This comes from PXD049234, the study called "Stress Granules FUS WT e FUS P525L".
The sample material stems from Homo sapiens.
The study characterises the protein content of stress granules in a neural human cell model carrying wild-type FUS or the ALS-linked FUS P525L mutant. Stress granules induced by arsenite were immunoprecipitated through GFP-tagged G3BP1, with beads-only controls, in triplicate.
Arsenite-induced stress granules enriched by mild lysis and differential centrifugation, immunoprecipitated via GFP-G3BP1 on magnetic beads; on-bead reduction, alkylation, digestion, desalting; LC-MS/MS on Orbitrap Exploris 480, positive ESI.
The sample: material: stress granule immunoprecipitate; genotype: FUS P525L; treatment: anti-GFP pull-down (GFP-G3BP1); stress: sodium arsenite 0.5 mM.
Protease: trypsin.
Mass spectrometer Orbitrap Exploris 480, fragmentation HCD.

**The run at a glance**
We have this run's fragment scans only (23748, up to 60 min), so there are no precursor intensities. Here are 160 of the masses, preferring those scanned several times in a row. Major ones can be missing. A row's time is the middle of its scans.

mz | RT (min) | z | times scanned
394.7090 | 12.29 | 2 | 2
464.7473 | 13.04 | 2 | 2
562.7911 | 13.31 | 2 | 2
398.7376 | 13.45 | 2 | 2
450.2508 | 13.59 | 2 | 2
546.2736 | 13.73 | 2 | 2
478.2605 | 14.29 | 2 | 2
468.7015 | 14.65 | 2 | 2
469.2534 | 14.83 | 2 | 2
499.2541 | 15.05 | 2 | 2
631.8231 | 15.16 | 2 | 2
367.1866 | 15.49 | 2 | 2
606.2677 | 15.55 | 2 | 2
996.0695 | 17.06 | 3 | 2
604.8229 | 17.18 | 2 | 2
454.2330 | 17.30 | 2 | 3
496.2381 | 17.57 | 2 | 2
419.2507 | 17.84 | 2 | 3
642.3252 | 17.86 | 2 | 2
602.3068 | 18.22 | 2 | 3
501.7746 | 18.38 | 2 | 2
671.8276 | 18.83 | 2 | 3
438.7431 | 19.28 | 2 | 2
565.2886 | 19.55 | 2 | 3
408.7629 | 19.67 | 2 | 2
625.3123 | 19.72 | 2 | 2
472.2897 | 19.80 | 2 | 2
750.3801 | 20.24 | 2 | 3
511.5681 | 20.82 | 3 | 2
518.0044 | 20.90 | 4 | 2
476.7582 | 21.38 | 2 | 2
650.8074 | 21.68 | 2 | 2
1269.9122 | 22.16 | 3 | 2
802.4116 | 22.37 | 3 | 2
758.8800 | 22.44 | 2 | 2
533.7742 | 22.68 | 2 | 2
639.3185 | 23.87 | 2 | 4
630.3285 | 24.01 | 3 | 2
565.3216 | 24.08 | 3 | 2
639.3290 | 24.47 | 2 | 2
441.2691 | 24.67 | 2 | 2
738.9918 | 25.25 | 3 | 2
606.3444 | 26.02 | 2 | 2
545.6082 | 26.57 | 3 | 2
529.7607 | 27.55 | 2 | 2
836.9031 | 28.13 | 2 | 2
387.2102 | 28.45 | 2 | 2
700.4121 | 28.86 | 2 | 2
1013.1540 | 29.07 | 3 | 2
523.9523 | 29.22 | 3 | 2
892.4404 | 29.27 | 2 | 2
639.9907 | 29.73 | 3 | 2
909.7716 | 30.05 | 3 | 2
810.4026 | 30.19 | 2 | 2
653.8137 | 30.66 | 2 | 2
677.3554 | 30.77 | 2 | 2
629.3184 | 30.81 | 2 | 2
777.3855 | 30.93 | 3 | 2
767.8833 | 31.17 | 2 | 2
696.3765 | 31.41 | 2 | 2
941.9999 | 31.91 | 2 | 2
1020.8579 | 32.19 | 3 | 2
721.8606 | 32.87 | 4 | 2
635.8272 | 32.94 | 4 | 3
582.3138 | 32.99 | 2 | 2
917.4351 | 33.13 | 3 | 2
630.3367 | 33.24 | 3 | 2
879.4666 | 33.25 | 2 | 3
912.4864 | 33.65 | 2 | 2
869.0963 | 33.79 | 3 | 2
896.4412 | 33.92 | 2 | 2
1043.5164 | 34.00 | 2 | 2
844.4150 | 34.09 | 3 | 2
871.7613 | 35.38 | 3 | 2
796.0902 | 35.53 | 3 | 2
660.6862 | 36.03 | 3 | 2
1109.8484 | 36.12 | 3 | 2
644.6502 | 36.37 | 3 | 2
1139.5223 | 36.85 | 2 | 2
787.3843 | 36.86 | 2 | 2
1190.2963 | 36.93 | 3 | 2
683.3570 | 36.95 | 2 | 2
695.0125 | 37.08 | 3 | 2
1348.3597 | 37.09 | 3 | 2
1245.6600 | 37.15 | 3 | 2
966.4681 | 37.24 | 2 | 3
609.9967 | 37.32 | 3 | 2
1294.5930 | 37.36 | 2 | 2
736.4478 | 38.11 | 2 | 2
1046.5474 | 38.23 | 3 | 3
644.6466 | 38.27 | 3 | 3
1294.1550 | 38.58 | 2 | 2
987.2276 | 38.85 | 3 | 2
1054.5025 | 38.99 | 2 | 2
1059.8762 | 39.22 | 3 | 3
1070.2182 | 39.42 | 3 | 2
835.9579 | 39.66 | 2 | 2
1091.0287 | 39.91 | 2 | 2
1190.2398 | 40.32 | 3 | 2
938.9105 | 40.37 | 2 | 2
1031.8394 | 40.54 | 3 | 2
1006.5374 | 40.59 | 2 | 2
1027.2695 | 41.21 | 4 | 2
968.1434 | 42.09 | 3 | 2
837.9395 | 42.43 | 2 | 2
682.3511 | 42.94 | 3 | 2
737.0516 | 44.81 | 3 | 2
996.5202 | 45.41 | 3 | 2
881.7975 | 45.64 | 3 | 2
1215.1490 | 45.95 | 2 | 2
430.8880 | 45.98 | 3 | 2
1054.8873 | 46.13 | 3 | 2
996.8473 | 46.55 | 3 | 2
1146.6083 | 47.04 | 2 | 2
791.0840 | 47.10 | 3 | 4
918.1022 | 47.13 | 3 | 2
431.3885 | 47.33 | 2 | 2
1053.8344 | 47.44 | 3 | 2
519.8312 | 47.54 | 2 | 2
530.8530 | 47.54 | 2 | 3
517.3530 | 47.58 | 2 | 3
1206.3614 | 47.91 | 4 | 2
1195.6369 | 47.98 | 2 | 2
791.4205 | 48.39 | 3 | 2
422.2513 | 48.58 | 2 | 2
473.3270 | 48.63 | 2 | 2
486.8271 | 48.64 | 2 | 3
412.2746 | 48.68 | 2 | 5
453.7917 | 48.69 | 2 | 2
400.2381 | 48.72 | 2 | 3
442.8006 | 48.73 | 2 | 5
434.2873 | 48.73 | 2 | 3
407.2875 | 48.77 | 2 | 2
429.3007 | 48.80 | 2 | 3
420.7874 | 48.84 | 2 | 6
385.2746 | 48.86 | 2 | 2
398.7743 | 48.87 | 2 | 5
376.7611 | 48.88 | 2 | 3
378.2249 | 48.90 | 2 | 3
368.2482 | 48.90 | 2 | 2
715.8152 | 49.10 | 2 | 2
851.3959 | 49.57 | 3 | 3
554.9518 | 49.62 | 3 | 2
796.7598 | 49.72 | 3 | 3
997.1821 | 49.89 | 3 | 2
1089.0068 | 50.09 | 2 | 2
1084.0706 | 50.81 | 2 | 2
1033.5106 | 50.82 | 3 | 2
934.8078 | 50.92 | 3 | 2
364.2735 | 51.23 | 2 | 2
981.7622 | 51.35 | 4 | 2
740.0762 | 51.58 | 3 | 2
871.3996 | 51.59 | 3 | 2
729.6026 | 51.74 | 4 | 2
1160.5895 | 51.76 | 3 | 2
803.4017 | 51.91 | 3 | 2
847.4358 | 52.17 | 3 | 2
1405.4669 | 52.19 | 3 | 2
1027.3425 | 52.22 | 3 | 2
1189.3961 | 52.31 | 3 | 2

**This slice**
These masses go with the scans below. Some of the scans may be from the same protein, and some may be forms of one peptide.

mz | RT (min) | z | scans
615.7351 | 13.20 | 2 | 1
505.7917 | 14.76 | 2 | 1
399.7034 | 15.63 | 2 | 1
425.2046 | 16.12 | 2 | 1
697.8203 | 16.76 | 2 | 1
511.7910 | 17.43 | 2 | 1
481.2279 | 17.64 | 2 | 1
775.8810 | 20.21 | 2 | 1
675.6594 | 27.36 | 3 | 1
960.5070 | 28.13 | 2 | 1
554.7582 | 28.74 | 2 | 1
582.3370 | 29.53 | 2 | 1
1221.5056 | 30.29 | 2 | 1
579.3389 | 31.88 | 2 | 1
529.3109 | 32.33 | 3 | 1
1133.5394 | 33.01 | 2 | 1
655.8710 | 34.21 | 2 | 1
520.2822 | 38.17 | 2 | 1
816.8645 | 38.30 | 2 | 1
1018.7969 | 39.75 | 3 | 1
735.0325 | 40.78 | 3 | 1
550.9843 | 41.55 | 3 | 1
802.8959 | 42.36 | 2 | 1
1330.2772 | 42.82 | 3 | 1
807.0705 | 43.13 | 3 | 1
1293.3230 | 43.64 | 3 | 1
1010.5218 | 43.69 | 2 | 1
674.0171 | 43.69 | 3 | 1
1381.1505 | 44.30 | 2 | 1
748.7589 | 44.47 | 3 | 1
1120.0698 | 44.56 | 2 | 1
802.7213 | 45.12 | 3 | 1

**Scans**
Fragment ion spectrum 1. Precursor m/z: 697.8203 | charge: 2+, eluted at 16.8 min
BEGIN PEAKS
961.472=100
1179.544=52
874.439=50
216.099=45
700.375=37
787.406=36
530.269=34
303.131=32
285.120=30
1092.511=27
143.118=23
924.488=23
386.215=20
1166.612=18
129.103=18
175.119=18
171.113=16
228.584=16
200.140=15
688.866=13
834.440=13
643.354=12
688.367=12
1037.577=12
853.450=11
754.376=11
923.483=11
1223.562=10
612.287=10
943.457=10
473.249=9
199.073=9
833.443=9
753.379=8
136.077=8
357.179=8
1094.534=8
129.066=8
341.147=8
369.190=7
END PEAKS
Annotation: 175.119 = y1 +R | 386.215 = y3 +PN | 473.249 = y4 +S | 530.269 = y5 +G | 643.354 = y6 +L | 700.375 = y7 +G | 787.406 = y8 +S | 874.439 = y9 +S | 961.472 = y10 +S | 1092.511 = y11 +M | 1179.544 = y12 +S | 216.099 = b2 +TN | 303.131 = b3 +S | 369.190 = y3-NH3 | 943.457 = y10-H2O | 199.073 = b2-NH3 | 285.120 = b3-H2O | 143.118 = internal-GL-CO | 171.113 = internal-GL
Likeliest peptide: TNSMSSSGLGSPNR
Match probability: 99%
Source protein: CCR4-NOT transcription complex subunit 2 (CNOT2, Q9NZN8)

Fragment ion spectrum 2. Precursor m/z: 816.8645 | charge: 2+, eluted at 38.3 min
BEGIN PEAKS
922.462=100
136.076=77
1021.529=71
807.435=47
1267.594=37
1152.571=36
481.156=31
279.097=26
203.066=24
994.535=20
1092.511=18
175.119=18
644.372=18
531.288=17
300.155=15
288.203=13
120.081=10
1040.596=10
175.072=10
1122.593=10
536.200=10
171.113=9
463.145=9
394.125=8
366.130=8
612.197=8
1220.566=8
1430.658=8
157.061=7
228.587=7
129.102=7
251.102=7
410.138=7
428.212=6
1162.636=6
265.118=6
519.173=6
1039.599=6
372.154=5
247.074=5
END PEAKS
Annotation: 175.119 = y1 +R | 288.203 = y2 +L | 531.288 = y4 +NE | 644.372 = y5 +L | 807.435 = y6 +Y | 922.462 = y7 +D | 1021.529 = y8 +V | 1152.571 = y9 +M | 1267.594 = y10 +D | 1430.658 = y11 +Y | 203.066 = b2 +SD | 366.130 = b3 +Y | 481.156 = b4 +D | 612.197 = b5 +M | 463.145 = b4-H2O | 175.072 = a2 | 247.074 = internal-DM | 251.102 = internal-DY-CO | 279.097 = internal-DY | 394.125 = internal-DYD | 410.138 = internal-YDM | 136.076 = immonium Y
Likeliest peptide: SDYDMVDYLNELR
Match probability: 99%
Source protein: Importin subunit beta-1 (KPNB1, Q14974)

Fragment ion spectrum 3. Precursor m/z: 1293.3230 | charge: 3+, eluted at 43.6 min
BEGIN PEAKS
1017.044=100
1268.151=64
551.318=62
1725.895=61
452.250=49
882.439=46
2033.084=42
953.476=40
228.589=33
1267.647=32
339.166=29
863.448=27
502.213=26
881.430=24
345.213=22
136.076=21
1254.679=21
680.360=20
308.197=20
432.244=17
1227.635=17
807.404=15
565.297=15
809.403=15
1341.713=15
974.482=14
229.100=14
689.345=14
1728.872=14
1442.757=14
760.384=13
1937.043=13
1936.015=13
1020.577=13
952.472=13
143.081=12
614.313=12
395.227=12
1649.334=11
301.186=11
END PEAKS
Annotation: 345.213 = y3 +PTK | 432.244 = y4 +S | 1020.577 = y10 | 1254.679 = y12 +PH | 1341.713 = y13 +S | 1442.757 = y14 +T | 1725.895 = y16 +PW | 863.448 = y16++ | 1936.015 = y18 +PL | 2033.084 = y19 +P | 1017.044 = y19++ | 1267.647 = y23++ | 143.081 = b2 +AA | 565.297 = b6-H2O | 308.197 = internal-PPL | 502.213 = internal-PMLC(+57.02) | 689.345 = internal-PTLTFE | 1268.151 = y23++ 13C
Likeliest peptide: AAEPTLTFEAVDVPMLC(+57.02)PPLPWTSPHSGAFLLSPTK
Match probability: 90%
Source protein: DNA-directed RNA polymerase, mitochondrial (POLRMT, O00411)

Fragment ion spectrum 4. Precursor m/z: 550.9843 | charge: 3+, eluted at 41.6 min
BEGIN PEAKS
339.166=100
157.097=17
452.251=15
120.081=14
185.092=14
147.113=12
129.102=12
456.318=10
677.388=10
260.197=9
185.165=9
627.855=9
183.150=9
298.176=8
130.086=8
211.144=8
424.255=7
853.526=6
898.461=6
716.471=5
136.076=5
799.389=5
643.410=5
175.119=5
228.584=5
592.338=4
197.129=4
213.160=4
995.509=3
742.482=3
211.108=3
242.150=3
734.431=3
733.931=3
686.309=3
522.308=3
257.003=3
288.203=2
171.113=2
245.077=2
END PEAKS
Annotation: 147.113 = y1 +K | 260.197 = y2 +L | 456.318 = y4 +PV | 716.471 = y6 +FL | 853.526 = y7 +H | 592.338 = y10++ +AMQ | 627.855 = y11++ +A | 677.388 = y12++ +V | 733.931 = y13++ +L | 185.092 = b2 +SP | 298.176 = b3 +L | 129.102 = y1-H2O | 130.086 = y1-NH3 | 157.097 = a2 | 242.150 = internal-VAA | 120.081 = immonium F | 734.431 = y13++ 13C
Likeliest peptide: SPLVAAMQHFLPVLK
Match probability: 99%
Source protein: Importin-7 (IPO7, O95373)

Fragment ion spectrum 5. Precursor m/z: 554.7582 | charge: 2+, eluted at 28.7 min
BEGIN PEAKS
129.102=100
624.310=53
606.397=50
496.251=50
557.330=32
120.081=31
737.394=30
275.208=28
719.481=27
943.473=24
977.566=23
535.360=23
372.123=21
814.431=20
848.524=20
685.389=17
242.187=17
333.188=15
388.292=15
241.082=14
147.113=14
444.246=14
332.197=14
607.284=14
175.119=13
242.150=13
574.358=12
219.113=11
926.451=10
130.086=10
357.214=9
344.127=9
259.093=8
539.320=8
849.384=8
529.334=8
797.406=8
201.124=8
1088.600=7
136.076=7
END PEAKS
Annotation: 175.119 = y1 +R | 333.188 = y3 +SA | 496.251 = y4 +Y | 624.310 = y5 +Q | 737.394 = y6 +L | 372.123 = b3 +C(+39.99)EV | 607.284 = y5-NH3 | 344.127 = a3 | 136.076 = immonium Y
Likeliest peptide: C(+39.99)EVLQYSAR
Match probability: 70%
Source protein: NADH dehydrogenase [ubiquinone] 1 alpha subcomplex subunit 10, mitochondrial (NDUFA10, O95299), if the peptide is right

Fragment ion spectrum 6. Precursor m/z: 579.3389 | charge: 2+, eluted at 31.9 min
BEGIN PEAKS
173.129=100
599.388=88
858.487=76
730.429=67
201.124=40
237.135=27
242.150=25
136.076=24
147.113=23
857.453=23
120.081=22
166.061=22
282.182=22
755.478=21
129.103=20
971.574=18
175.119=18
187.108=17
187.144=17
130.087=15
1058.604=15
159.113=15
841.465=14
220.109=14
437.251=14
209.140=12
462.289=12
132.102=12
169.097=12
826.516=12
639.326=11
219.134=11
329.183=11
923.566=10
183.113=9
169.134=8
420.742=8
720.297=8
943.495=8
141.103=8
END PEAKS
Annotation: 175.119 = y1 +R | 599.388 = y5 | 730.429 = y6 +M | 858.487 = y7 +Q | 971.574 = y8 +I | 1058.604 = y9 +S | 187.108 = b2 +VS | 841.465 = y7-NH3 | 420.742 = y7-H2O++ | 169.097 = b2-H2O | 282.182 = b3-H2O | 159.113 = a2 | 173.129 = internal-SI-CO | 183.113 = internal-SI-H2O | 201.124 = internal-SI | 242.150 = internal-IQ | 329.183 = internal-SIQ
Likeliest peptide: VSIQMPTIIR
Match probability: 99%
Source protein: Zinc finger protein 260 (ZNF260, Q3ZCT1)

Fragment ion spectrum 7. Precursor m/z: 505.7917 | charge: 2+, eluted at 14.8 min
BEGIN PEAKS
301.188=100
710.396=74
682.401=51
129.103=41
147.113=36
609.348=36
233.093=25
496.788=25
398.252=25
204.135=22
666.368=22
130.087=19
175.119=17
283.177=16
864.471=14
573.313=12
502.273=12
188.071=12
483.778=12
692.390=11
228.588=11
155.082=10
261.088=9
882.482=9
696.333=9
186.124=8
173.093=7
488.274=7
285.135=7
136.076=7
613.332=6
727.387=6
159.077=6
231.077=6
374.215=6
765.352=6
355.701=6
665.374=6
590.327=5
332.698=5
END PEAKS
Annotation: 147.113 = y1 +K | 204.135 = y2 +G | 301.188 = y3 +P | 613.332 = y6 +PNT | 398.252 = b4 | 609.348 = b6 +PN | 710.396 = b7 +T | 355.701 = b7++ | 864.471 = b9 +PG | 129.103 = y1-H2O | 130.087 = y1-NH3 | 186.124 = y2-H2O | 283.177 = y3-H2O | 692.390 = b7-H2O | 682.401 = a7 | 496.788 = precursor-H2O++ | 155.082 = internal-PG
Likeliest peptide: RGLAPNTPGK
Match probability: 99%
Source protein: Protein regulator of cytokinesis 1 (PRC1, O43663)

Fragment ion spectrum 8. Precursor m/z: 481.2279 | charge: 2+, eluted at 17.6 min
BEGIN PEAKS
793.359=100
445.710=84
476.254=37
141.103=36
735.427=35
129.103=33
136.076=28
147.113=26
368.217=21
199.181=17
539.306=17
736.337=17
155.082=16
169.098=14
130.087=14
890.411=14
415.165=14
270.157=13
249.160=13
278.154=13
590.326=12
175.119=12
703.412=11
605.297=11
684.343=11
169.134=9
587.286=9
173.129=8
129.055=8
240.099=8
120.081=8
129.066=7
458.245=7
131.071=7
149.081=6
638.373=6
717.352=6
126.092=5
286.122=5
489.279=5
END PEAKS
Annotation: 147.113 = y1 +K | 278.154 = y2 +M | 476.254 = y4 +PT | 605.297 = y5 +E | 736.337 = y6 +M | 793.359 = y7 +G | 890.411 = y8 +P | 445.710 = y8++ | 169.098 = b2 +AP | 129.103 = y1-H2O | 130.087 = y1-NH3 | 458.245 = y4-H2O | 587.286 = y5-H2O | 141.103 = a2 | 155.082 = internal-PG | 286.122 = internal-PGM | 415.165 = internal-PGME
Likeliest peptide: APGMEPTMK
Match probability: 99%
Source protein: CCR4-NOT transcription complex subunit 2 (CNOT2, Q9NZN8)

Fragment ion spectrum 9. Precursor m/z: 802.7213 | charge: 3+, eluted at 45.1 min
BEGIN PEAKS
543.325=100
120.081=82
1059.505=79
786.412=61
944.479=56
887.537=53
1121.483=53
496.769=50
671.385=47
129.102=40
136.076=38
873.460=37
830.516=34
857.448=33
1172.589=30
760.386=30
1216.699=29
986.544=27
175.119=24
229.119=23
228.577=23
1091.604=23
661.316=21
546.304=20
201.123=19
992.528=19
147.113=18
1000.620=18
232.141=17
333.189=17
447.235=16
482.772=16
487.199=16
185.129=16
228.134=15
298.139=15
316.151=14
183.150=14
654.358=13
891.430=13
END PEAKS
Annotation: 175.119 = y1 +R | 232.141 = y2 +G | 333.189 = y3 +T | 543.325 = y5 +PL | 671.385 = y6 +Q | 786.412 = y7 +D | 857.448 = y8 +A | 944.479 = y9 +S | 1059.505 = y10 +D | 1172.589 = y11 +L | 185.129 = b2 +LA | 661.316 = b6 | 760.386 = b7 +V | 891.430 = b8 +M | 1121.483 = b10 +DD | 654.358 = y6-NH3 | 201.123 = internal-EV-CO | 229.119 = internal-EV | 298.139 = internal-LDS-H2O | 316.151 = internal-LDS | 120.081 = immonium F
Likeliest peptide: LAFAEEVMDDILDSADQPLTGR
Match probability: 99%
Source protein: DNA-directed RNA polymerase, mitochondrial (POLRMT, O00411)

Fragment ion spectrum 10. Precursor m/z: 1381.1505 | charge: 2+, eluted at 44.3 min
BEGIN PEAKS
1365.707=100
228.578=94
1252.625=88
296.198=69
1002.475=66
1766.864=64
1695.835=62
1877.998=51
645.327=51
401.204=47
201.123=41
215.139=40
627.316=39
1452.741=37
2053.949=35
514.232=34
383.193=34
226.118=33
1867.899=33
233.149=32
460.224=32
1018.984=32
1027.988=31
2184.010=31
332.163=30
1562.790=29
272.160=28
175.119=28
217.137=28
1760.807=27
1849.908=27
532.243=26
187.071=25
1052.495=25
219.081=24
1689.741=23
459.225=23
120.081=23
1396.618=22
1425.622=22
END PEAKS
Annotation: 233.149 = y2 +LT | 201.123 = b2 +IS | 645.327 = b6 | 1002.475 = b9 +LED | 1252.625 = b11 +LH | 1365.707 = b12 +I | 1452.741 = b13 +S | 1695.835 = b15 +QD | 1766.864 = b16 +A | 1867.899 = b17 +T | 215.139 = y2-H2O | 296.198 = b3-H2O | 627.316 = b6-H2O | 1562.790 = b14-H2O | 1849.908 = b17-H2O | 1018.984 = b19-NH3++ | 187.071 = internal-DA | 219.081 = internal-SM | 272.160 = internal-SLA | 332.163 = internal-SML | 401.204 = internal-SLAE
Likeliest peptide: ISLAEMLEDLHISQDATGEEGASMLT
Match probability: 90%
Source protein: 60S ribosomal export protein NMD3 (NMD3, Q96D46)

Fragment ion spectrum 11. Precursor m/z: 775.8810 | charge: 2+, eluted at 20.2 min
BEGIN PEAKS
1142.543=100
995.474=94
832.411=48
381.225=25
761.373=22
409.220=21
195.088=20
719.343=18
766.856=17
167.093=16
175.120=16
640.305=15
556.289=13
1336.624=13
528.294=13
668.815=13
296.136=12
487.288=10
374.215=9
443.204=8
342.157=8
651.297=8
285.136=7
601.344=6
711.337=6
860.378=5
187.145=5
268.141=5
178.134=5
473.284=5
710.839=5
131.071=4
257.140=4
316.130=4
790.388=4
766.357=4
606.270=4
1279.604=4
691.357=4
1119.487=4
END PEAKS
Annotation: 175.120 = y1 +R | 374.215 = y3 +AQ | 473.284 = y4 +V | 601.344 = y5 +Q | 761.373 = y6 +C(+57.02) | 832.411 = y7 +A | 995.474 = y8 +Y | 1142.543 = y9 +F | 1279.604 = y10 +H | 640.305 = y10++ | 1336.624 = y11 +G | 668.815 = y11++ | 409.220 = b4 | 556.289 = b5 +F | 790.388 = b7 +YA | 187.145 = a2 | 381.225 = a4 | 528.294 = a5 | 167.093 = internal-GH-CO | 195.088 = internal-GH | 257.140 = internal-HF-CO | 285.136 = internal-HF | 296.136 = internal-TGH | 342.157 = internal-GHF | 443.204 = internal-TGHF
Likeliest peptide: ITGHFYAC(+57.02)QVAQR
Match probability: 99%
Source protein: Insulin-like growth factor 2 mRNA-binding protein 3 (IGF2BP3, O00425)

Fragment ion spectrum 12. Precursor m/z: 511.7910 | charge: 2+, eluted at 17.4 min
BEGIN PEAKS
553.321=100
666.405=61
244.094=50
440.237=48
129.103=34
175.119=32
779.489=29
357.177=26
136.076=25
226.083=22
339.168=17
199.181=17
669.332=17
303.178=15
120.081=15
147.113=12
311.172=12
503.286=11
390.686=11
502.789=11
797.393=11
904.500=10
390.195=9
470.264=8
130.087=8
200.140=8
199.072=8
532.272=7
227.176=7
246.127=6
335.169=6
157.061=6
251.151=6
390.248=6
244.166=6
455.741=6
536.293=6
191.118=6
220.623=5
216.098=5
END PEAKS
Annotation: 175.119 = y1 +R | 303.178 = y2 +Q | 440.237 = y3 +H | 553.321 = y4 +I | 666.405 = y5 +I | 779.489 = y6 +L | 390.248 = y6++ | 244.094 = b2 +EN | 357.177 = b3 +L | 470.264 = b4 +I | 536.293 = y4-NH3 | 226.083 = b2-H2O | 339.168 = b3-H2O | 216.098 = a2 | 502.789 = precursor-H2O++ | 199.181 = internal-LI-CO | 227.176 = internal-LI | 251.151 = internal-IH | 503.286 = precursor-H2O++ 13C
Likeliest peptide: ENLIIHQR
Match probability: 99%
Source protein: Zinc finger protein 260 (ZNF260, Q3ZCT1)

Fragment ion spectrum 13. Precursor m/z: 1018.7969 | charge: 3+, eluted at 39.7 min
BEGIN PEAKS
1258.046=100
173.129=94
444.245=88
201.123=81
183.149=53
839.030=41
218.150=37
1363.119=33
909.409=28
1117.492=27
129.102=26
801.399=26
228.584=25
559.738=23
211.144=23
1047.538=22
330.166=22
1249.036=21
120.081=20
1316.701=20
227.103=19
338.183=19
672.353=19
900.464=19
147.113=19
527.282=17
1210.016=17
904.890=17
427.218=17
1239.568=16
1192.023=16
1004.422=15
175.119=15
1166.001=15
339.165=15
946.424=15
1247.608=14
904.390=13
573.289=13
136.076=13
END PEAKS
Annotation: 147.113 = y1 +K | 218.150 = y2 +A | 444.245 = y4 +PE | 573.289 = y5 +E | 672.353 = y6 +V | 801.399 = y7 +E | 900.464 = y8 +V | 1047.538 = y9 +F | 1247.608 = y11 +AE | 1166.001 = y22++ | 1258.046 = y24++ +PS | 1363.119 = y26++ +PL | 201.123 = b2 +SL | 330.166 = b3 +E | 427.218 = b4 +P | 129.102 = y1-H2O | 1249.036 = y24-H2O++ | 173.129 = a2 | 183.149 = internal-PL-CO | 211.144 = internal-PL | 227.103 = internal-EP | 120.081 = immonium F
Likeliest peptide: SLEPLPSSGPDFGGLGEEAEFVEVEPEAK, carrying a calcium ion in place of two protons (+37.947 Da) at an undetermined site
Match probability: 90%
Source protein: Sorting and assembly machinery component 50 homolog (SAMM50, Q9Y512)

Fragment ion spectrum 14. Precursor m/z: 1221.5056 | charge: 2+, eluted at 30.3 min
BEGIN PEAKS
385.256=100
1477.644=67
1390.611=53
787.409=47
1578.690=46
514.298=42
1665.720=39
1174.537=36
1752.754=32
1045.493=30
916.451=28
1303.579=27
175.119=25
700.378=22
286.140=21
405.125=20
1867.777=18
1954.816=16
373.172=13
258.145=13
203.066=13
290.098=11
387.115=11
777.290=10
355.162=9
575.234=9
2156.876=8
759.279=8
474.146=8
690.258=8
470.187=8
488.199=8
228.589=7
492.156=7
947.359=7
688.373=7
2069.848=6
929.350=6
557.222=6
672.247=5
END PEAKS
Annotation: 175.119 = y1 +R | 385.256 = y3 +PL | 514.298 = y4 +E | 700.378 = y5 +W | 787.409 = y6 +S | 916.451 = y7 +E | 1045.493 = y8 +E | 1174.537 = y9 +E | 1303.579 = y10 +E | 1390.611 = y11 +S | 1477.644 = y12 +S | 1578.690 = y13 +T | 1665.720 = y14 +S | 1752.754 = y15 +S | 1867.777 = y16 +D | 1954.816 = y17 +S | 2069.848 = y18 +D | 2156.876 = y19 +S | 286.140 = b3 +DGI | 373.172 = b4 +S | 488.199 = b5 +D | 575.234 = b6 +S | 690.258 = b7 +D | 777.290 = b8 +S | 355.162 = b4-H2O | 470.187 = b5-H2O | 557.222 = b6-H2O | 672.247 = b7-H2O | 759.279 = b8-H2O | 947.359 = b10-H2O | 258.145 = a3 | 203.066 = internal-SD | 290.098 = internal-SDS | 405.125 = internal-SDSD
Likeliest peptide: DGISDSDSSTSSEEEESWEPLR
Match probability: 99%
Source protein: pre-rRNA 2'-O-ribose RNA methyltransferase FTSJ3 (FTSJ3, Q8IY81)

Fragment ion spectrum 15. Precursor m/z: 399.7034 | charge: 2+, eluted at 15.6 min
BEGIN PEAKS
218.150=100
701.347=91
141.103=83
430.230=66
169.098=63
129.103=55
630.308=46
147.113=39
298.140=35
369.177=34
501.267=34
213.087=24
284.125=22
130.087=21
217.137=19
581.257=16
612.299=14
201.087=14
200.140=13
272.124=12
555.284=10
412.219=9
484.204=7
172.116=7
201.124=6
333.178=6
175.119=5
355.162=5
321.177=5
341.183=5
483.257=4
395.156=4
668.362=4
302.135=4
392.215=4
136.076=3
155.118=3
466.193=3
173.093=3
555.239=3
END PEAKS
Annotation: 147.113 = y1 +K | 218.150 = y2 +A | 333.178 = y3 +D | 430.230 = y4 +P | 501.267 = y5 +A | 630.308 = y6 +E | 701.347 = y7 +A | 169.098 = b2 +PA | 298.140 = b3 +E | 369.177 = b4 +A | 581.257 = b6 +PD | 129.103 = y1-H2O | 130.087 = y1-NH3 | 200.140 = y2-H2O | 201.124 = y2-NH3 | 412.219 = y4-H2O | 483.257 = y5-H2O | 612.299 = y6-H2O | 141.103 = a2 | 341.183 = a4 | 173.093 = internal-AE-CO | 201.087 = internal-AE | 213.087 = internal-PD | 272.124 = internal-AEA | 284.125 = internal-APD | 355.162 = internal-APDA
Likeliest peptide: PAEAPDAK
Match probability: 99%
Source protein: Insulin-like growth factor 2 mRNA-binding protein 3 (IGF2BP3, O00425)

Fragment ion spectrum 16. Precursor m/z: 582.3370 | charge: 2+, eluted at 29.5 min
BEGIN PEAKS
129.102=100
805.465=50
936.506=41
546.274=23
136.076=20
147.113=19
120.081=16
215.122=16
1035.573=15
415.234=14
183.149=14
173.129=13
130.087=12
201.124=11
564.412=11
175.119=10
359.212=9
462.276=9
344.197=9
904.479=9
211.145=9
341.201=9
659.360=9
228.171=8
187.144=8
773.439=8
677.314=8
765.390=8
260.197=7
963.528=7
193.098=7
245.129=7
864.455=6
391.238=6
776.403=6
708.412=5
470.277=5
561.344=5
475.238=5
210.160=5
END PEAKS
Annotation: 147.113 = y1 +K | 260.197 = y2 +I | 391.238 = y3 +M | 462.276 = y4 +A | 561.344 = y5 +V | 708.412 = y6 +F | 805.465 = y7 +P | 936.506 = y8 +M | 1035.573 = y9 +V | 228.171 = b2 +KV | 359.212 = b3 +M | 773.439 = b7 | 904.479 = b8 +M | 129.102 = y1-H2O | 130.087 = y1-NH3 | 210.160 = b2-H2O | 211.145 = b2-NH3 | 341.201 = b3-H2O | 245.129 = internal-PF | 344.197 = internal-PFV | 415.234 = internal-PFVA | 475.238 = internal-VMPF | 546.274 = internal-PFVAM | 659.360 = internal-PFVAMI | 120.081 = immonium F
Likeliest peptide: KVMPFVAMIK
Match probability: 99%
Source protein: Leucine--tRNA ligase, cytoplasmic (LARS1, Q9P2J5)

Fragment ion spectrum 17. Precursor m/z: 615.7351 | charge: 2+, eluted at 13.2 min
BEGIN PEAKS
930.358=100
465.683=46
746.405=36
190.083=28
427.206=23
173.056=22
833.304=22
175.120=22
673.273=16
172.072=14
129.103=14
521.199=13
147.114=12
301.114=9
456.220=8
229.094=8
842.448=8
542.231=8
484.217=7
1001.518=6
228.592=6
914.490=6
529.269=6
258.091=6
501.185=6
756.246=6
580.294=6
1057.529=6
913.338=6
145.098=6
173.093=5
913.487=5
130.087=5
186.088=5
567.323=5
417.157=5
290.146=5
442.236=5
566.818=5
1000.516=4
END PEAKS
Annotation: 175.120 = y1 +R | 290.146 = y2 +D | 427.206 = y3 +H | 542.231 = y4 +D | 673.273 = y5 +M | 833.304 = y6 +C(+57.02) | 417.157 = y6++ | 930.358 = y7 +P | 465.683 = y7++ | 173.056 = b2 +DG | 301.114 = b3 +Q | 913.338 = y7-NH3 | 521.199 = y8-NH3++ | 186.088 = internal-GQ | 258.091 = internal-PC(+57.02) | 756.246 = internal-PC(+57.02)MDHD
Likeliest peptide: DGQPC(+57.02)MDHDR
Match probability: 99%
Source protein: Leucine--tRNA ligase, cytoplasmic (LARS1, Q9P2J5)

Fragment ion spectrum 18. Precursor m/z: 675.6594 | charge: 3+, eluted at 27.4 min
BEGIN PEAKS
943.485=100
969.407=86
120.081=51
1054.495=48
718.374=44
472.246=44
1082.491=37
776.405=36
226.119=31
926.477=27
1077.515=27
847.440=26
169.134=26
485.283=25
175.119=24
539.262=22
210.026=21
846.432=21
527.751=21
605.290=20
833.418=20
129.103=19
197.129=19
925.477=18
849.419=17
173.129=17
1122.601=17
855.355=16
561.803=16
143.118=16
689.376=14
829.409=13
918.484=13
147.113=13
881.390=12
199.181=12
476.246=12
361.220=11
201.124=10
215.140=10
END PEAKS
Annotation: 175.119 = y1 +R | 361.220 = y3 +VS | 476.246 = y4 +D | 605.290 = y5 +E | 718.374 = y6 +L | 846.432 = y7 +Q | 943.485 = y8 +P | 472.246 = y8++ | 969.407 = b8 | 1082.491 = b9 +I | 829.409 = y7-NH3 | 925.477 = y8-H2O | 1054.495 = a9 | 226.119 = internal-PQ | 120.081 = immonium F
Likeliest peptide: FSGYREDNIPQLEDVSR
Match probability: 99%
Source protein: Tyrosine 3-monooxygenase (TH, P07101)

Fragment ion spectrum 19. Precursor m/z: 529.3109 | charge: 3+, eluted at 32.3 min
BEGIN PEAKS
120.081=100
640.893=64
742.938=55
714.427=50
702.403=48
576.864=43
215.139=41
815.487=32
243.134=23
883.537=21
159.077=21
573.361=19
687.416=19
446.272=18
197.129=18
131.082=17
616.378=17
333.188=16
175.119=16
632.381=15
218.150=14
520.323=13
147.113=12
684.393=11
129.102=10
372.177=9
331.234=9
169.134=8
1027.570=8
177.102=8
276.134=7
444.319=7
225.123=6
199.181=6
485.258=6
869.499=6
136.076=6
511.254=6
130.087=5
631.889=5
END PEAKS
Annotation: 175.119 = y1 +R | 333.188 = y3 +SA | 446.272 = y4 +L | 616.378 = y6 +GL | 687.416 = y7 +A | 883.537 = y9 +PV | 520.323 = y10++ +R | 576.864 = y11++ +L | 640.893 = y12++ +Q | 714.427 = y13++ +F | 742.938 = y14++ +G | 159.077 = b2 +TG | 1027.570 = b10 | 631.889 = y12-H2O++ | 632.381 = y12-NH3++ | 131.082 = a2 | 169.134 = internal-PV-CO | 197.129 = internal-PV | 276.134 = internal-FQ | 120.081 = immonium F
Likeliest peptide: TGFQLRPVAGLLSAR
Match probability: 99%
Source protein: Tyrosine 3-monooxygenase (TH, P07101)

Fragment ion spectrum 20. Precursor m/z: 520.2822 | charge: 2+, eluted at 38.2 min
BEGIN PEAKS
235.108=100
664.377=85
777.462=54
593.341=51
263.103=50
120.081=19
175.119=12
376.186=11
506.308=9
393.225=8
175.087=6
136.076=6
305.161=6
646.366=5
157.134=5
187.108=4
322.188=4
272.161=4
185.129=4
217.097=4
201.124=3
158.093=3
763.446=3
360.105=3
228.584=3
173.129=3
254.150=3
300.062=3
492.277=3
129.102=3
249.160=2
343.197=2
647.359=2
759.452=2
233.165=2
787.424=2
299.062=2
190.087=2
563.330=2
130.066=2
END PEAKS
Annotation: 175.119 = y1 +R | 322.188 = y2 +F | 393.225 = y3 +A | 506.308 = y4 +L | 593.341 = y5 +S | 664.377 = y6 +A | 777.462 = y7 +L | 263.103 = b2 +DF | 376.186 = b3 +L | 158.093 = y1-NH3 | 305.161 = y2-NH3 | 646.366 = y6-H2O | 759.452 = y7-H2O | 235.108 = a2 | 157.134 = internal-LA-CO | 173.129 = internal-SL-CO | 185.129 = internal-LA | 201.124 = internal-SL | 254.150 = internal-LAS-H2O | 272.161 = internal-LAS | 343.197 = internal-ASLA | 120.081 = immonium F
Likeliest peptide: DFLASLAFR
Match probability: 99%
Source protein: Tyrosine 3-monooxygenase (TH, P07101)

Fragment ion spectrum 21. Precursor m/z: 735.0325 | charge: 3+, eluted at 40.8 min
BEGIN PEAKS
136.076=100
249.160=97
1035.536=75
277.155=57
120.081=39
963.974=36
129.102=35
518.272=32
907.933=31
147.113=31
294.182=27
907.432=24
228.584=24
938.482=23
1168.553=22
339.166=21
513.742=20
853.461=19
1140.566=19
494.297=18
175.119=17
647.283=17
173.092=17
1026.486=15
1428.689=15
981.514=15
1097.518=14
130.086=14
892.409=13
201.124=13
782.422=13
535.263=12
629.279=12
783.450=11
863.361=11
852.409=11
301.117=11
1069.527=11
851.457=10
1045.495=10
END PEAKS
Annotation: 147.113 = y1 +K | 294.182 = y2 +F | 494.297 = y4 +SI | 851.457 = y7 +DLE | 938.482 = y8 +S | 1035.536 = y9 +P | 518.272 = y9++ | 907.432 = y17++ | 963.974 = y18++ +I | 277.155 = b2 +LY | 1026.486 = b9 | 1097.518 = b10 +A | 1168.553 = b11 +A | 129.102 = y1-H2O | 130.086 = y1-NH3 | 249.160 = a2 | 1069.527 = a10 | 1140.566 = a11 | 201.124 = internal-LS | 629.279 = internal-PSDLES | 120.081 = immonium F | 136.076 = immonium Y | 907.933 = y17++ 13C
Likeliest peptide: LYIGNLSENAAPSDLESIFK, carrying a sodium ion in place of a proton (+21.982 Da) at an undetermined site
Match probability: 90%
Source protein: Insulin-like growth factor 2 mRNA-binding protein 3 (IGF2BP3, O00425)

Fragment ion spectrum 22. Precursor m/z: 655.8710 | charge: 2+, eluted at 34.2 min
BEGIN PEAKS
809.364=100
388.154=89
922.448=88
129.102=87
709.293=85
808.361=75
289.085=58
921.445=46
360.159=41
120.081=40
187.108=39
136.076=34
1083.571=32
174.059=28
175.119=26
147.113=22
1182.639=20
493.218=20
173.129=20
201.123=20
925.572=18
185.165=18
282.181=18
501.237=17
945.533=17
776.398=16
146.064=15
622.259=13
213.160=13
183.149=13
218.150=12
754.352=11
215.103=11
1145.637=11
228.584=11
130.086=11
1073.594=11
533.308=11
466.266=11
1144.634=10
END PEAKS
Annotation: 147.113 = y1 +K | 218.150 = y2 +A | 466.266 = y4 +TF | 1083.571 = y9 | 1182.639 = y10 +V | 129.102 = y1-H2O | 130.086 = y1-NH3 | 201.123 = y2-NH3 | 120.081 = immonium F
Likeliest peptide: KVEDLFLTFAK
Match probability: 90%
Source protein: Spectrin alpha chain, non-erythrocytic 1 (SPTAN1, Q13813)

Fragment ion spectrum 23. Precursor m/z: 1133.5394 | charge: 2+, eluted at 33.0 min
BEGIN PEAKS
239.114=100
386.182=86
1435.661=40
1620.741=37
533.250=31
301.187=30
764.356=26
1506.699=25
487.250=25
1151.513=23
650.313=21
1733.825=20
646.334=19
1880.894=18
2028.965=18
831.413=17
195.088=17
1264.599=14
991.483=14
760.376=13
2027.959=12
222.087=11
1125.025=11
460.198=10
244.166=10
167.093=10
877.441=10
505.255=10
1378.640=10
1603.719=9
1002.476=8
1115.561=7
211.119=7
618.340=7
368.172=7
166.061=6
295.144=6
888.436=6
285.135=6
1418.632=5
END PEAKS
Annotation: 244.166 = y2 +PK | 301.187 = y3 +G | 487.250 = y5 +GE | 650.313 = y6 +Y | 764.356 = y7 +N | 877.441 = y8 +L | 991.483 = y9 +N | 1151.513 = y10 +C(+57.02) | 1264.599 = y11 +L | 1378.640 = y12 +N | 1435.661 = y13 +G | 1506.699 = y14 +A | 1620.741 = y15 +N | 1733.825 = y16 +L | 1880.894 = y17 +F | 2027.959 = y18 +F | 239.114 = b2 +TH | 386.182 = b3 +F | 533.250 = b4 +F | 646.334 = b5 +L | 760.376 = b6 +N | 831.413 = b7 +A | 888.436 = b8 +G | 1002.476 = b9 +N | 1115.561 = b10 +L | 1418.632 = y13-NH3 | 1603.719 = y15-NH3 | 368.172 = b3-H2O | 211.119 = a2 | 505.255 = a4 | 618.340 = a5 | 1125.025 = precursor-NH3++ | 285.135 = internal-HF | 295.144 = internal-FF | 2028.965 = y18 13C
Likeliest peptide: THFFLNAGNLC(+57.02)NLNYGEGPK
Match probability: 99%
Source protein: Sorting and assembly machinery component 50 homolog (SAMM50, Q9Y512)

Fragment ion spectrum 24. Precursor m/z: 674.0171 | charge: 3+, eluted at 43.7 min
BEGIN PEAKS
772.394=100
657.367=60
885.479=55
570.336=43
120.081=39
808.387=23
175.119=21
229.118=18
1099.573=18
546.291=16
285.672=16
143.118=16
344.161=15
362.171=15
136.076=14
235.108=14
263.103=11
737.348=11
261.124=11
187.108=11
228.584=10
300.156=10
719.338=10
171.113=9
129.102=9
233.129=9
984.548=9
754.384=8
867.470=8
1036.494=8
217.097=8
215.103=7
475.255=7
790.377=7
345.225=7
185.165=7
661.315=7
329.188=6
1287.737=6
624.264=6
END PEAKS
Annotation: 175.119 = y1 +R | 345.225 = y3 +AV | 570.336 = y5 +PQ | 285.672 = y5++ | 657.367 = y6 +S | 329.188 = y6++ | 772.394 = y7 +D | 885.479 = y8 +L | 984.548 = y9 +V | 1099.573 = y10 +D | 263.103 = b2 +FD | 624.264 = b5 +PYT | 737.348 = b6 +L | 808.387 = b7 +A | 1036.494 = b9 +ID | 754.384 = y7-H2O | 867.470 = y8-H2O | 719.338 = b6-H2O | 790.377 = b7-H2O | 235.108 = a2 | 143.118 = internal-AV-CO | 171.113 = internal-AV | 187.108 = internal-DV-CO | 215.103 = internal-DV | 229.118 = internal-ID | 233.129 = internal-PY-CO | 261.124 = internal-PY | 300.156 = internal-AID | 344.161 = internal-PYT-H2O | 362.171 = internal-PYT | 475.255 = internal-PYTL | 546.291 = internal-PYTLA | 120.081 = immonium F | 136.076 = immonium Y
Likeliest peptide: FDPYTLAIDVLDSPQAVR
Match probability: 99%
Source protein: Tyrosine 3-monooxygenase (TH, P07101)

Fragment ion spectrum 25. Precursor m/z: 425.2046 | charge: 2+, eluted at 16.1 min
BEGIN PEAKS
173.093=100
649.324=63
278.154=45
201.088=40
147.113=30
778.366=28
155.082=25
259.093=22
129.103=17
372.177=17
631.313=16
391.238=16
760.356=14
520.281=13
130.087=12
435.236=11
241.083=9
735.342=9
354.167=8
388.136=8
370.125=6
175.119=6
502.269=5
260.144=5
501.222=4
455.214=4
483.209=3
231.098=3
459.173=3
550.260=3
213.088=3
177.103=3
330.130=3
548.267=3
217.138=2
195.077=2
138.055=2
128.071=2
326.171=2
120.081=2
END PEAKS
Annotation: 147.113 = y1 +K | 278.154 = y2 +M | 391.238 = y3 +I | 520.281 = y4 +E | 649.324 = y5 +E | 778.366 = y6 +E | 201.088 = b2 +AE | 330.130 = b3 +E | 459.173 = b4 +E | 129.103 = y1-H2O | 130.087 = y1-NH3 | 260.144 = y2-H2O | 502.269 = y4-H2O | 631.313 = y5-H2O | 760.356 = y6-H2O | 173.093 = a2 | 231.098 = internal-EE-CO | 241.083 = internal-EE-H2O | 259.093 = internal-EE | 354.167 = internal-EEI-H2O | 370.125 = internal-EEE-H2O | 372.177 = internal-EEI | 388.136 = internal-EEE | 501.222 = internal-EEEI
Likeliest peptide: AEEEIMK
Match probability: 99%
Source protein: Insulin-like growth factor 2 mRNA-binding protein 3 (IGF2BP3, O00425)

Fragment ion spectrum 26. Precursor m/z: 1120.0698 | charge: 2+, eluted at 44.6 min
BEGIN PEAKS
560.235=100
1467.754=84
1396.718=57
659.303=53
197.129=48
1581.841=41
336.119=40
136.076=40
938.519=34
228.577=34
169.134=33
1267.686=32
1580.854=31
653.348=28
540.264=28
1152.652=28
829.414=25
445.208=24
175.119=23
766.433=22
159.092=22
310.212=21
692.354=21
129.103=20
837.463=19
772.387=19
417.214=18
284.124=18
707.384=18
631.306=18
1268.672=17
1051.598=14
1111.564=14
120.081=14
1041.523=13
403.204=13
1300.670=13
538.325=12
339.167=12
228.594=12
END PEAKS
Annotation: 175.119 = y1 +R | 403.204 = y3 +NN | 540.264 = y4 +H | 653.348 = y5 +L | 766.433 = y6 +L | 837.463 = y7 +A | 938.519 = y8 +T | 1051.598 = y9 +I | 1152.652 = y10 +T | 1267.686 = y11 +D | 1396.718 = y12 +E | 1467.754 = y13 +A | 1580.854 = y14 +L | 445.208 = b4 | 560.235 = b5 +D | 659.303 = b6 +V | 772.387 = b7 +L | 197.129 = a2 | 417.214 = a4 | 631.306 = a6 | 1111.564 = precursor-NH3++ | 336.119 = internal-GYD | 136.076 = immonium Y
Likeliest peptide: (-17.03)-QIGYDVLAEDTITALLHNNR
Match probability: 99%
Source protein: Inositol 1,4,5-trisphosphate-gated calcium channel ITPR1 (ITPR1, Q14643)

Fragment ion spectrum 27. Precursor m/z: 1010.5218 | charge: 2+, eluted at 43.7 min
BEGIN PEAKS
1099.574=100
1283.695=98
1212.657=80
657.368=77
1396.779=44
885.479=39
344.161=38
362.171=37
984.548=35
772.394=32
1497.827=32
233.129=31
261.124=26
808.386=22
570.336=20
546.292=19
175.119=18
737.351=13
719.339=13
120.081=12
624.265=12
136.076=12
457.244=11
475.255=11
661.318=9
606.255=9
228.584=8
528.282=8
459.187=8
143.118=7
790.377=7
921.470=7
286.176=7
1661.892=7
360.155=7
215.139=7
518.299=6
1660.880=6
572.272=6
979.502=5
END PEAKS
Same neutral mass as scan 24, at another charge and at about the same time. Shared peaks include that scan's b7, y1, y5, y6, y7, y8, y9 and y10.
Annotation: 175.119 = y1 +R | 570.336 = y5 | 657.368 = y6 +S | 772.394 = y7 +D | 885.479 = y8 +L | 984.548 = y9 +V | 1099.574 = y10 +D | 1212.657 = y11 +I | 1283.695 = y12 +A | 1396.779 = y13 +L | 1497.827 = y14 +T | 1660.880 = y15 +Y | 360.155 = b3 +FDP | 624.265 = b5 +YT | 737.351 = b6 +L | 808.386 = b7 +A | 921.470 = b8 +I | 606.255 = b5-H2O | 719.339 = b6-H2O | 790.377 = b7-H2O | 215.139 = internal-TL | 233.129 = internal-PY-CO | 261.124 = internal-PY | 286.176 = internal-TLA | 344.161 = internal-PYT-H2O | 362.171 = internal-PYT | 475.255 = internal-PYTL | 546.292 = internal-PYTLA | 120.081 = immonium F | 136.076 = immonium Y | 1661.892 = y15 13C
Likeliest peptide: FDPYTLAIDVLDSPQAVR
Match probability: 99%
Source protein: Tyrosine 3-monooxygenase (TH, P07101)

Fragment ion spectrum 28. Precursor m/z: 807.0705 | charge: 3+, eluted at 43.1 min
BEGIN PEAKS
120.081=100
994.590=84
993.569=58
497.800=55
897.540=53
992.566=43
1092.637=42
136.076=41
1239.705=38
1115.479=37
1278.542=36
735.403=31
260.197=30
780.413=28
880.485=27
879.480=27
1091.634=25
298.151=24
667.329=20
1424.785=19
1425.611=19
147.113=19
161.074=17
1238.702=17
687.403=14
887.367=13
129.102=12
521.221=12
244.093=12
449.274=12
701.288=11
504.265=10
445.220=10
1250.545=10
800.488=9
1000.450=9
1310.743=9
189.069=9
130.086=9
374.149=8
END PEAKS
Annotation: 147.113 = y1 +K | 260.197 = y2 +L | 687.403 = y6 | 800.488 = y7 +L | 897.540 = y8 +P | 449.274 = y8++ | 994.590 = y9 +P | 497.800 = y9++ | 701.288 = b6 | 887.367 = b7 +W | 1000.450 = b8 +L | 1115.479 = b9 +D | 1278.542 = b10 +Y | 1425.611 = b11 +F | 129.102 = y1-H2O | 130.086 = y1-NH3 | 1250.545 = a10 | 244.093 = internal-QD | 120.081 = immonium F | 136.076 = immonium Y
Likeliest peptide: FSEAEHWLDYFPPLAIQDLK
Match probability: 99%
Source protein: Leucine--tRNA ligase, cytoplasmic (LARS1, Q9P2J5)
Likely co-fragmented peptide: GMGGAFVLVLYDEIK, charge 2, m/z 806.43; its peaks: 189.069 = b2 | 374.149 = b5 | 504.265 = y4 | 521.221 = b6 | 667.329 = y5 | 780.413 = y6 | 879.480 = y7 | 992.566 = y8 | 1091.634 = y9 | 1238.702 = y10

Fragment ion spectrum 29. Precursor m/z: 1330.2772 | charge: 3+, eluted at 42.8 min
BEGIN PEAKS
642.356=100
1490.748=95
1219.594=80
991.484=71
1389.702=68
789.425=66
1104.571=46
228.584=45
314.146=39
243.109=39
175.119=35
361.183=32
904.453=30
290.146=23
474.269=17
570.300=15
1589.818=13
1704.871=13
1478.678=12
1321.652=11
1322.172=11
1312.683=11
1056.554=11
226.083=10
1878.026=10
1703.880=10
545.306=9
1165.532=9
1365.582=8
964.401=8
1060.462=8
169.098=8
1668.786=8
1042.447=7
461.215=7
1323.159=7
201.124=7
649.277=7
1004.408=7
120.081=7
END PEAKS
Annotation: 175.119 = y1 +R | 290.146 = y2 +D | 361.183 = y3 +A | 474.269 = y4 +L | 545.306 = y5 +A | 642.356 = y6 +P | 789.425 = y7 +F | 904.453 = y8 +D | 991.484 = y9 +S | 1104.571 = y10 +L | 1219.594 = y11 +D | 1389.702 = y13 +GL | 1490.748 = y14 +T | 1589.818 = y15 +V | 243.109 = b2 +NQ | 314.146 = b3 +A | 461.215 = b4 +F | 649.277 = b6 +GM | 964.401 = b9 +NNS | 1365.582 = b13 | 1478.678 = b14 +I | 226.083 = b2-NH3 | 1060.462 = b10-NH3 | 169.098 = internal-PA | 201.124 = internal-SL | 120.081 = immonium F
Likeliest peptide: NQAFGMNNSLSSNIFNGTDGSENVTGLDLSDFPALADR
Match probability: 99%
Source protein: CCR4-NOT transcription complex subunit 2 (CNOT2, Q9NZN8)

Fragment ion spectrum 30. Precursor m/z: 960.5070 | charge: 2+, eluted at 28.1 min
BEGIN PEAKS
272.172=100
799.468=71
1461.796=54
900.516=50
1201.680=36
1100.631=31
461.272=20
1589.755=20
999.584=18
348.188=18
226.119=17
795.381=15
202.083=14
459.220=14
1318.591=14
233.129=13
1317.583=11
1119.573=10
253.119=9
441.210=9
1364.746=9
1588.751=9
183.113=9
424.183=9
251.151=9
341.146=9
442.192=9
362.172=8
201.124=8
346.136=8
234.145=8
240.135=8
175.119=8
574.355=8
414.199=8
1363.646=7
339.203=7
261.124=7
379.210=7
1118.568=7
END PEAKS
Annotation: 234.145 = y2 +SK | 348.188 = y3 +N | 461.272 = y4 +I | 574.355 = y5 +I | 799.468 = y7 +PQ | 900.516 = y8 +T | 999.584 = y9 +V | 1100.631 = y10 +T | 1201.680 = y11 +T | 1364.746 = y12 +Y | 1461.796 = y13 +P | 201.124 = b2 +LS | 459.220 = b5 +GSN | 183.113 = b2-H2O | 240.135 = b3-H2O | 441.210 = b5-H2O | 442.192 = b5-NH3 | 202.083 = internal-SN | 226.119 = internal-PQ | 233.129 = internal-PY-CO | 261.124 = internal-PY | 339.203 = internal-PQI | 346.136 = internal-SGSN | 362.172 = internal-PYT
Likeliest peptide: LSGSNPYTTVTPQIINSK
Match probability: 99%
Source protein: Alpha-actinin-4 (ACTN4, O43707)

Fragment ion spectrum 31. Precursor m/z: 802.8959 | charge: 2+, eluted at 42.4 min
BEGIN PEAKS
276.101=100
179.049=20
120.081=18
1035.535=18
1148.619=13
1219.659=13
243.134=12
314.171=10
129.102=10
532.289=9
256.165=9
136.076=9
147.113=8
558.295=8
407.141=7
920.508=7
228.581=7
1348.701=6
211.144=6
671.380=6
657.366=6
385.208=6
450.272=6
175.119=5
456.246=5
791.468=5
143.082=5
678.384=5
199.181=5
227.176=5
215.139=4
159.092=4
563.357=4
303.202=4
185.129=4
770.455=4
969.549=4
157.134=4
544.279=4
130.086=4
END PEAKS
Annotation: 179.049 = y1 +C(+57.02) | 276.101 = y2 +P | 407.141 = y3 +M | 227.176 = b2 +LL | 558.295 = b5 +AEM | 671.380 = b6 +L | 770.455 = b7 +V | 969.549 = b9 +QA | 199.181 = a2 | 157.134 = internal-LA-CO | 185.129 = internal-LA | 314.171 = internal-LAE
Likeliest peptide: LLAEMLVQATQMPC(+57.02)
Match probability: 99%
Source protein: DNA-directed RNA polymerase, mitochondrial (POLRMT, O00411)

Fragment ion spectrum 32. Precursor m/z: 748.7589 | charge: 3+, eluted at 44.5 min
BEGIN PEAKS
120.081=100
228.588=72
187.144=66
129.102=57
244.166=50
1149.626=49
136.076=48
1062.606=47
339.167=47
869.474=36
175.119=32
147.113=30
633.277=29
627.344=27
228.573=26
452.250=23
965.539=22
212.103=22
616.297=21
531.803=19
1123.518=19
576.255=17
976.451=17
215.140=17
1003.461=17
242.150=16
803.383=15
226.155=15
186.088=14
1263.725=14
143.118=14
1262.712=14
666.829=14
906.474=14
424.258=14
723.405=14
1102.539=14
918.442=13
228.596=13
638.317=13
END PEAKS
Annotation: 147.113 = y1 +K | 244.166 = y2 +P | 965.539 = y8 | 1062.606 = y9 +P | 531.803 = y9++ | 1149.626 = y10 +S | 1262.712 = y11 +I | 215.140 = b2 +TI | 627.344 = b6 | 869.474 = b8 +LE | 129.102 = y1-H2O | 226.155 = y2-H2O | 723.405 = b7-NH3 | 187.144 = a2 | 186.088 = internal-AN | 212.103 = internal-PN | 242.150 = internal-IQ | 120.081 = immonium F | 136.076 = immonium Y | 1263.725 = y11 13C
Likeliest peptide: TIQANVLEIISPNLFYALPK
Match probability: 90%
Source protein: Tudor domain-containing protein 1 (TDRD1, Q9BXT4)

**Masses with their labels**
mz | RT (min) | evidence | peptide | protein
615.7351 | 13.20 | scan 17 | DGQPC(+57.02)MDHDR | LARS1
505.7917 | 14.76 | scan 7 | RGLAPNTPGK | PRC1
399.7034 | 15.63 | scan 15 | PAEAPDAK | IGF2BP3
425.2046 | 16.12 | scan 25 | AEEEIMK | IGF2BP3
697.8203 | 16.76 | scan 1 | TNSMSSSGLGSPNR | CNOT2
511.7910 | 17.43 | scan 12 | ENLIIHQR | ZNF260
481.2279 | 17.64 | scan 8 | APGMEPTMK | CNOT2
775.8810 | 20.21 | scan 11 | ITGHFYAC(+57.02)QVAQR | IGF2BP3
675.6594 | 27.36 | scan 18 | FSGYREDNIPQLEDVSR | TH
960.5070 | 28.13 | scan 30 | LSGSNPYTTVTPQIINSK | ACTN4
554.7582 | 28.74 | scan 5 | C(+39.99)EVLQYSAR (uncertain) | NDUFA10, if the peptide is right
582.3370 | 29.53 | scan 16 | KVMPFVAMIK | LARS1
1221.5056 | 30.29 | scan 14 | DGISDSDSSTSSEEEESWEPLR | FTSJ3
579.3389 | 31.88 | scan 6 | VSIQMPTIIR | ZNF260
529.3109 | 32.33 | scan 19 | TGFQLRPVAGLLSAR | TH
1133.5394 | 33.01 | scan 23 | THFFLNAGNLC(+57.02)NLNYGEGPK | SAMM50
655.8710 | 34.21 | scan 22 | KVEDLFLTFAK | SPTAN1
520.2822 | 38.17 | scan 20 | DFLASLAFR | TH
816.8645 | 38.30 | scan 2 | SDYDMVDYLNELR | KPNB1
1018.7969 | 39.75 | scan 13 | SLEPLPSSGPDFGGLGEEAEFVEVEPEAK, carrying a calcium ion in place of two protons (+37.947 Da) at an undetermined site | SAMM50
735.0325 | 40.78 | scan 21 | LYIGNLSENAAPSDLESIFK + a sodium ion in place of a proton (+21.982 Da) (site open) | IGF2BP3
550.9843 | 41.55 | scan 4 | SPLVAAMQHFLPVLK | IPO7
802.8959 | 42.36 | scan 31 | LLAEMLVQATQMPC(+57.02) | POLRMT
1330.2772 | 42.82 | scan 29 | NQAFGMNNSLSSNIFNGTDGSENVTGLDLSDFPALADR | CNOT2
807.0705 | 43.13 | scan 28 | FSEAEHWLDYFPPLAIQDLK | LARS1
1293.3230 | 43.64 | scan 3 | AAEPTLTFEAVDVPMLC(+57.02)PPLPWTSPHSGAFLLSPTK | POLRMT
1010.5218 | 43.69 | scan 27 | FDPYTLAIDVLDSPQAVR | TH
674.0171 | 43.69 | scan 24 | FDPYTLAIDVLDSPQAVR | TH
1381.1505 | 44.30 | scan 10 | ISLAEMLEDLHISQDATGEEGASMLT | NMD3
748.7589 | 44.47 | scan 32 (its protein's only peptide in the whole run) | TIQANVLEIISPNLFYALPK | TDRD1 (rests on one peptide)
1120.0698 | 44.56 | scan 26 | (-17.03)-QIGYDVLAEDTITALLHNNR | ITPR1
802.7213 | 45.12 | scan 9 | LAFAEEVMDDILDSADQPLTGR | POLRMT

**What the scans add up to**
- Scans 1, 8 and 29: 3 peptides of CCR4-NOT transcription complex subunit 2 (CNOT2, Q9NZN8). These scans cover residues 155-168, 199-236 and 482-490 of its 540 residues.
- Scans 3, 9 and 31: 3 peptides of DNA-directed RNA polymerase, mitochondrial (POLRMT, O00411). These scans cover residues 578-591, 634-669 and 861-882 of its 1230 residues.
- Scans 6 and 12: 2 peptides of Zinc finger protein 260 (ZNF260, Q3ZCT1). These scans cover residues 116-125 and 205-212 of its 412 residues.
- Scans 11, 15, 21 and 25: 4 peptides of Insulin-like growth factor 2 mRNA-binding protein 3 (IGF2BP3, O00425). These scans cover residues 4-23, 339-345, 443-450 and 539-551 of its 579 residues.
- Scans 13 and 23: 2 peptides of Sorting and assembly machinery component 50 homolog (SAMM50, Q9Y512). These scans cover residues 8-36 and 393-412 of its 469 residues.
- Scans 16, 17 and 28: 3 peptides of Leucine--tRNA ligase, cytoplasmic (LARS1, Q9P2J5). These scans cover residues 174-193, 244-253 and 988-997 of its 1176 residues.
- Scans 18, 19, 20, 24 and 27: 4 peptides of Tyrosine 3-monooxygenase (TH, P07101). These scans cover residues 292-308, 314-337 and 490-507 of its 528 residues.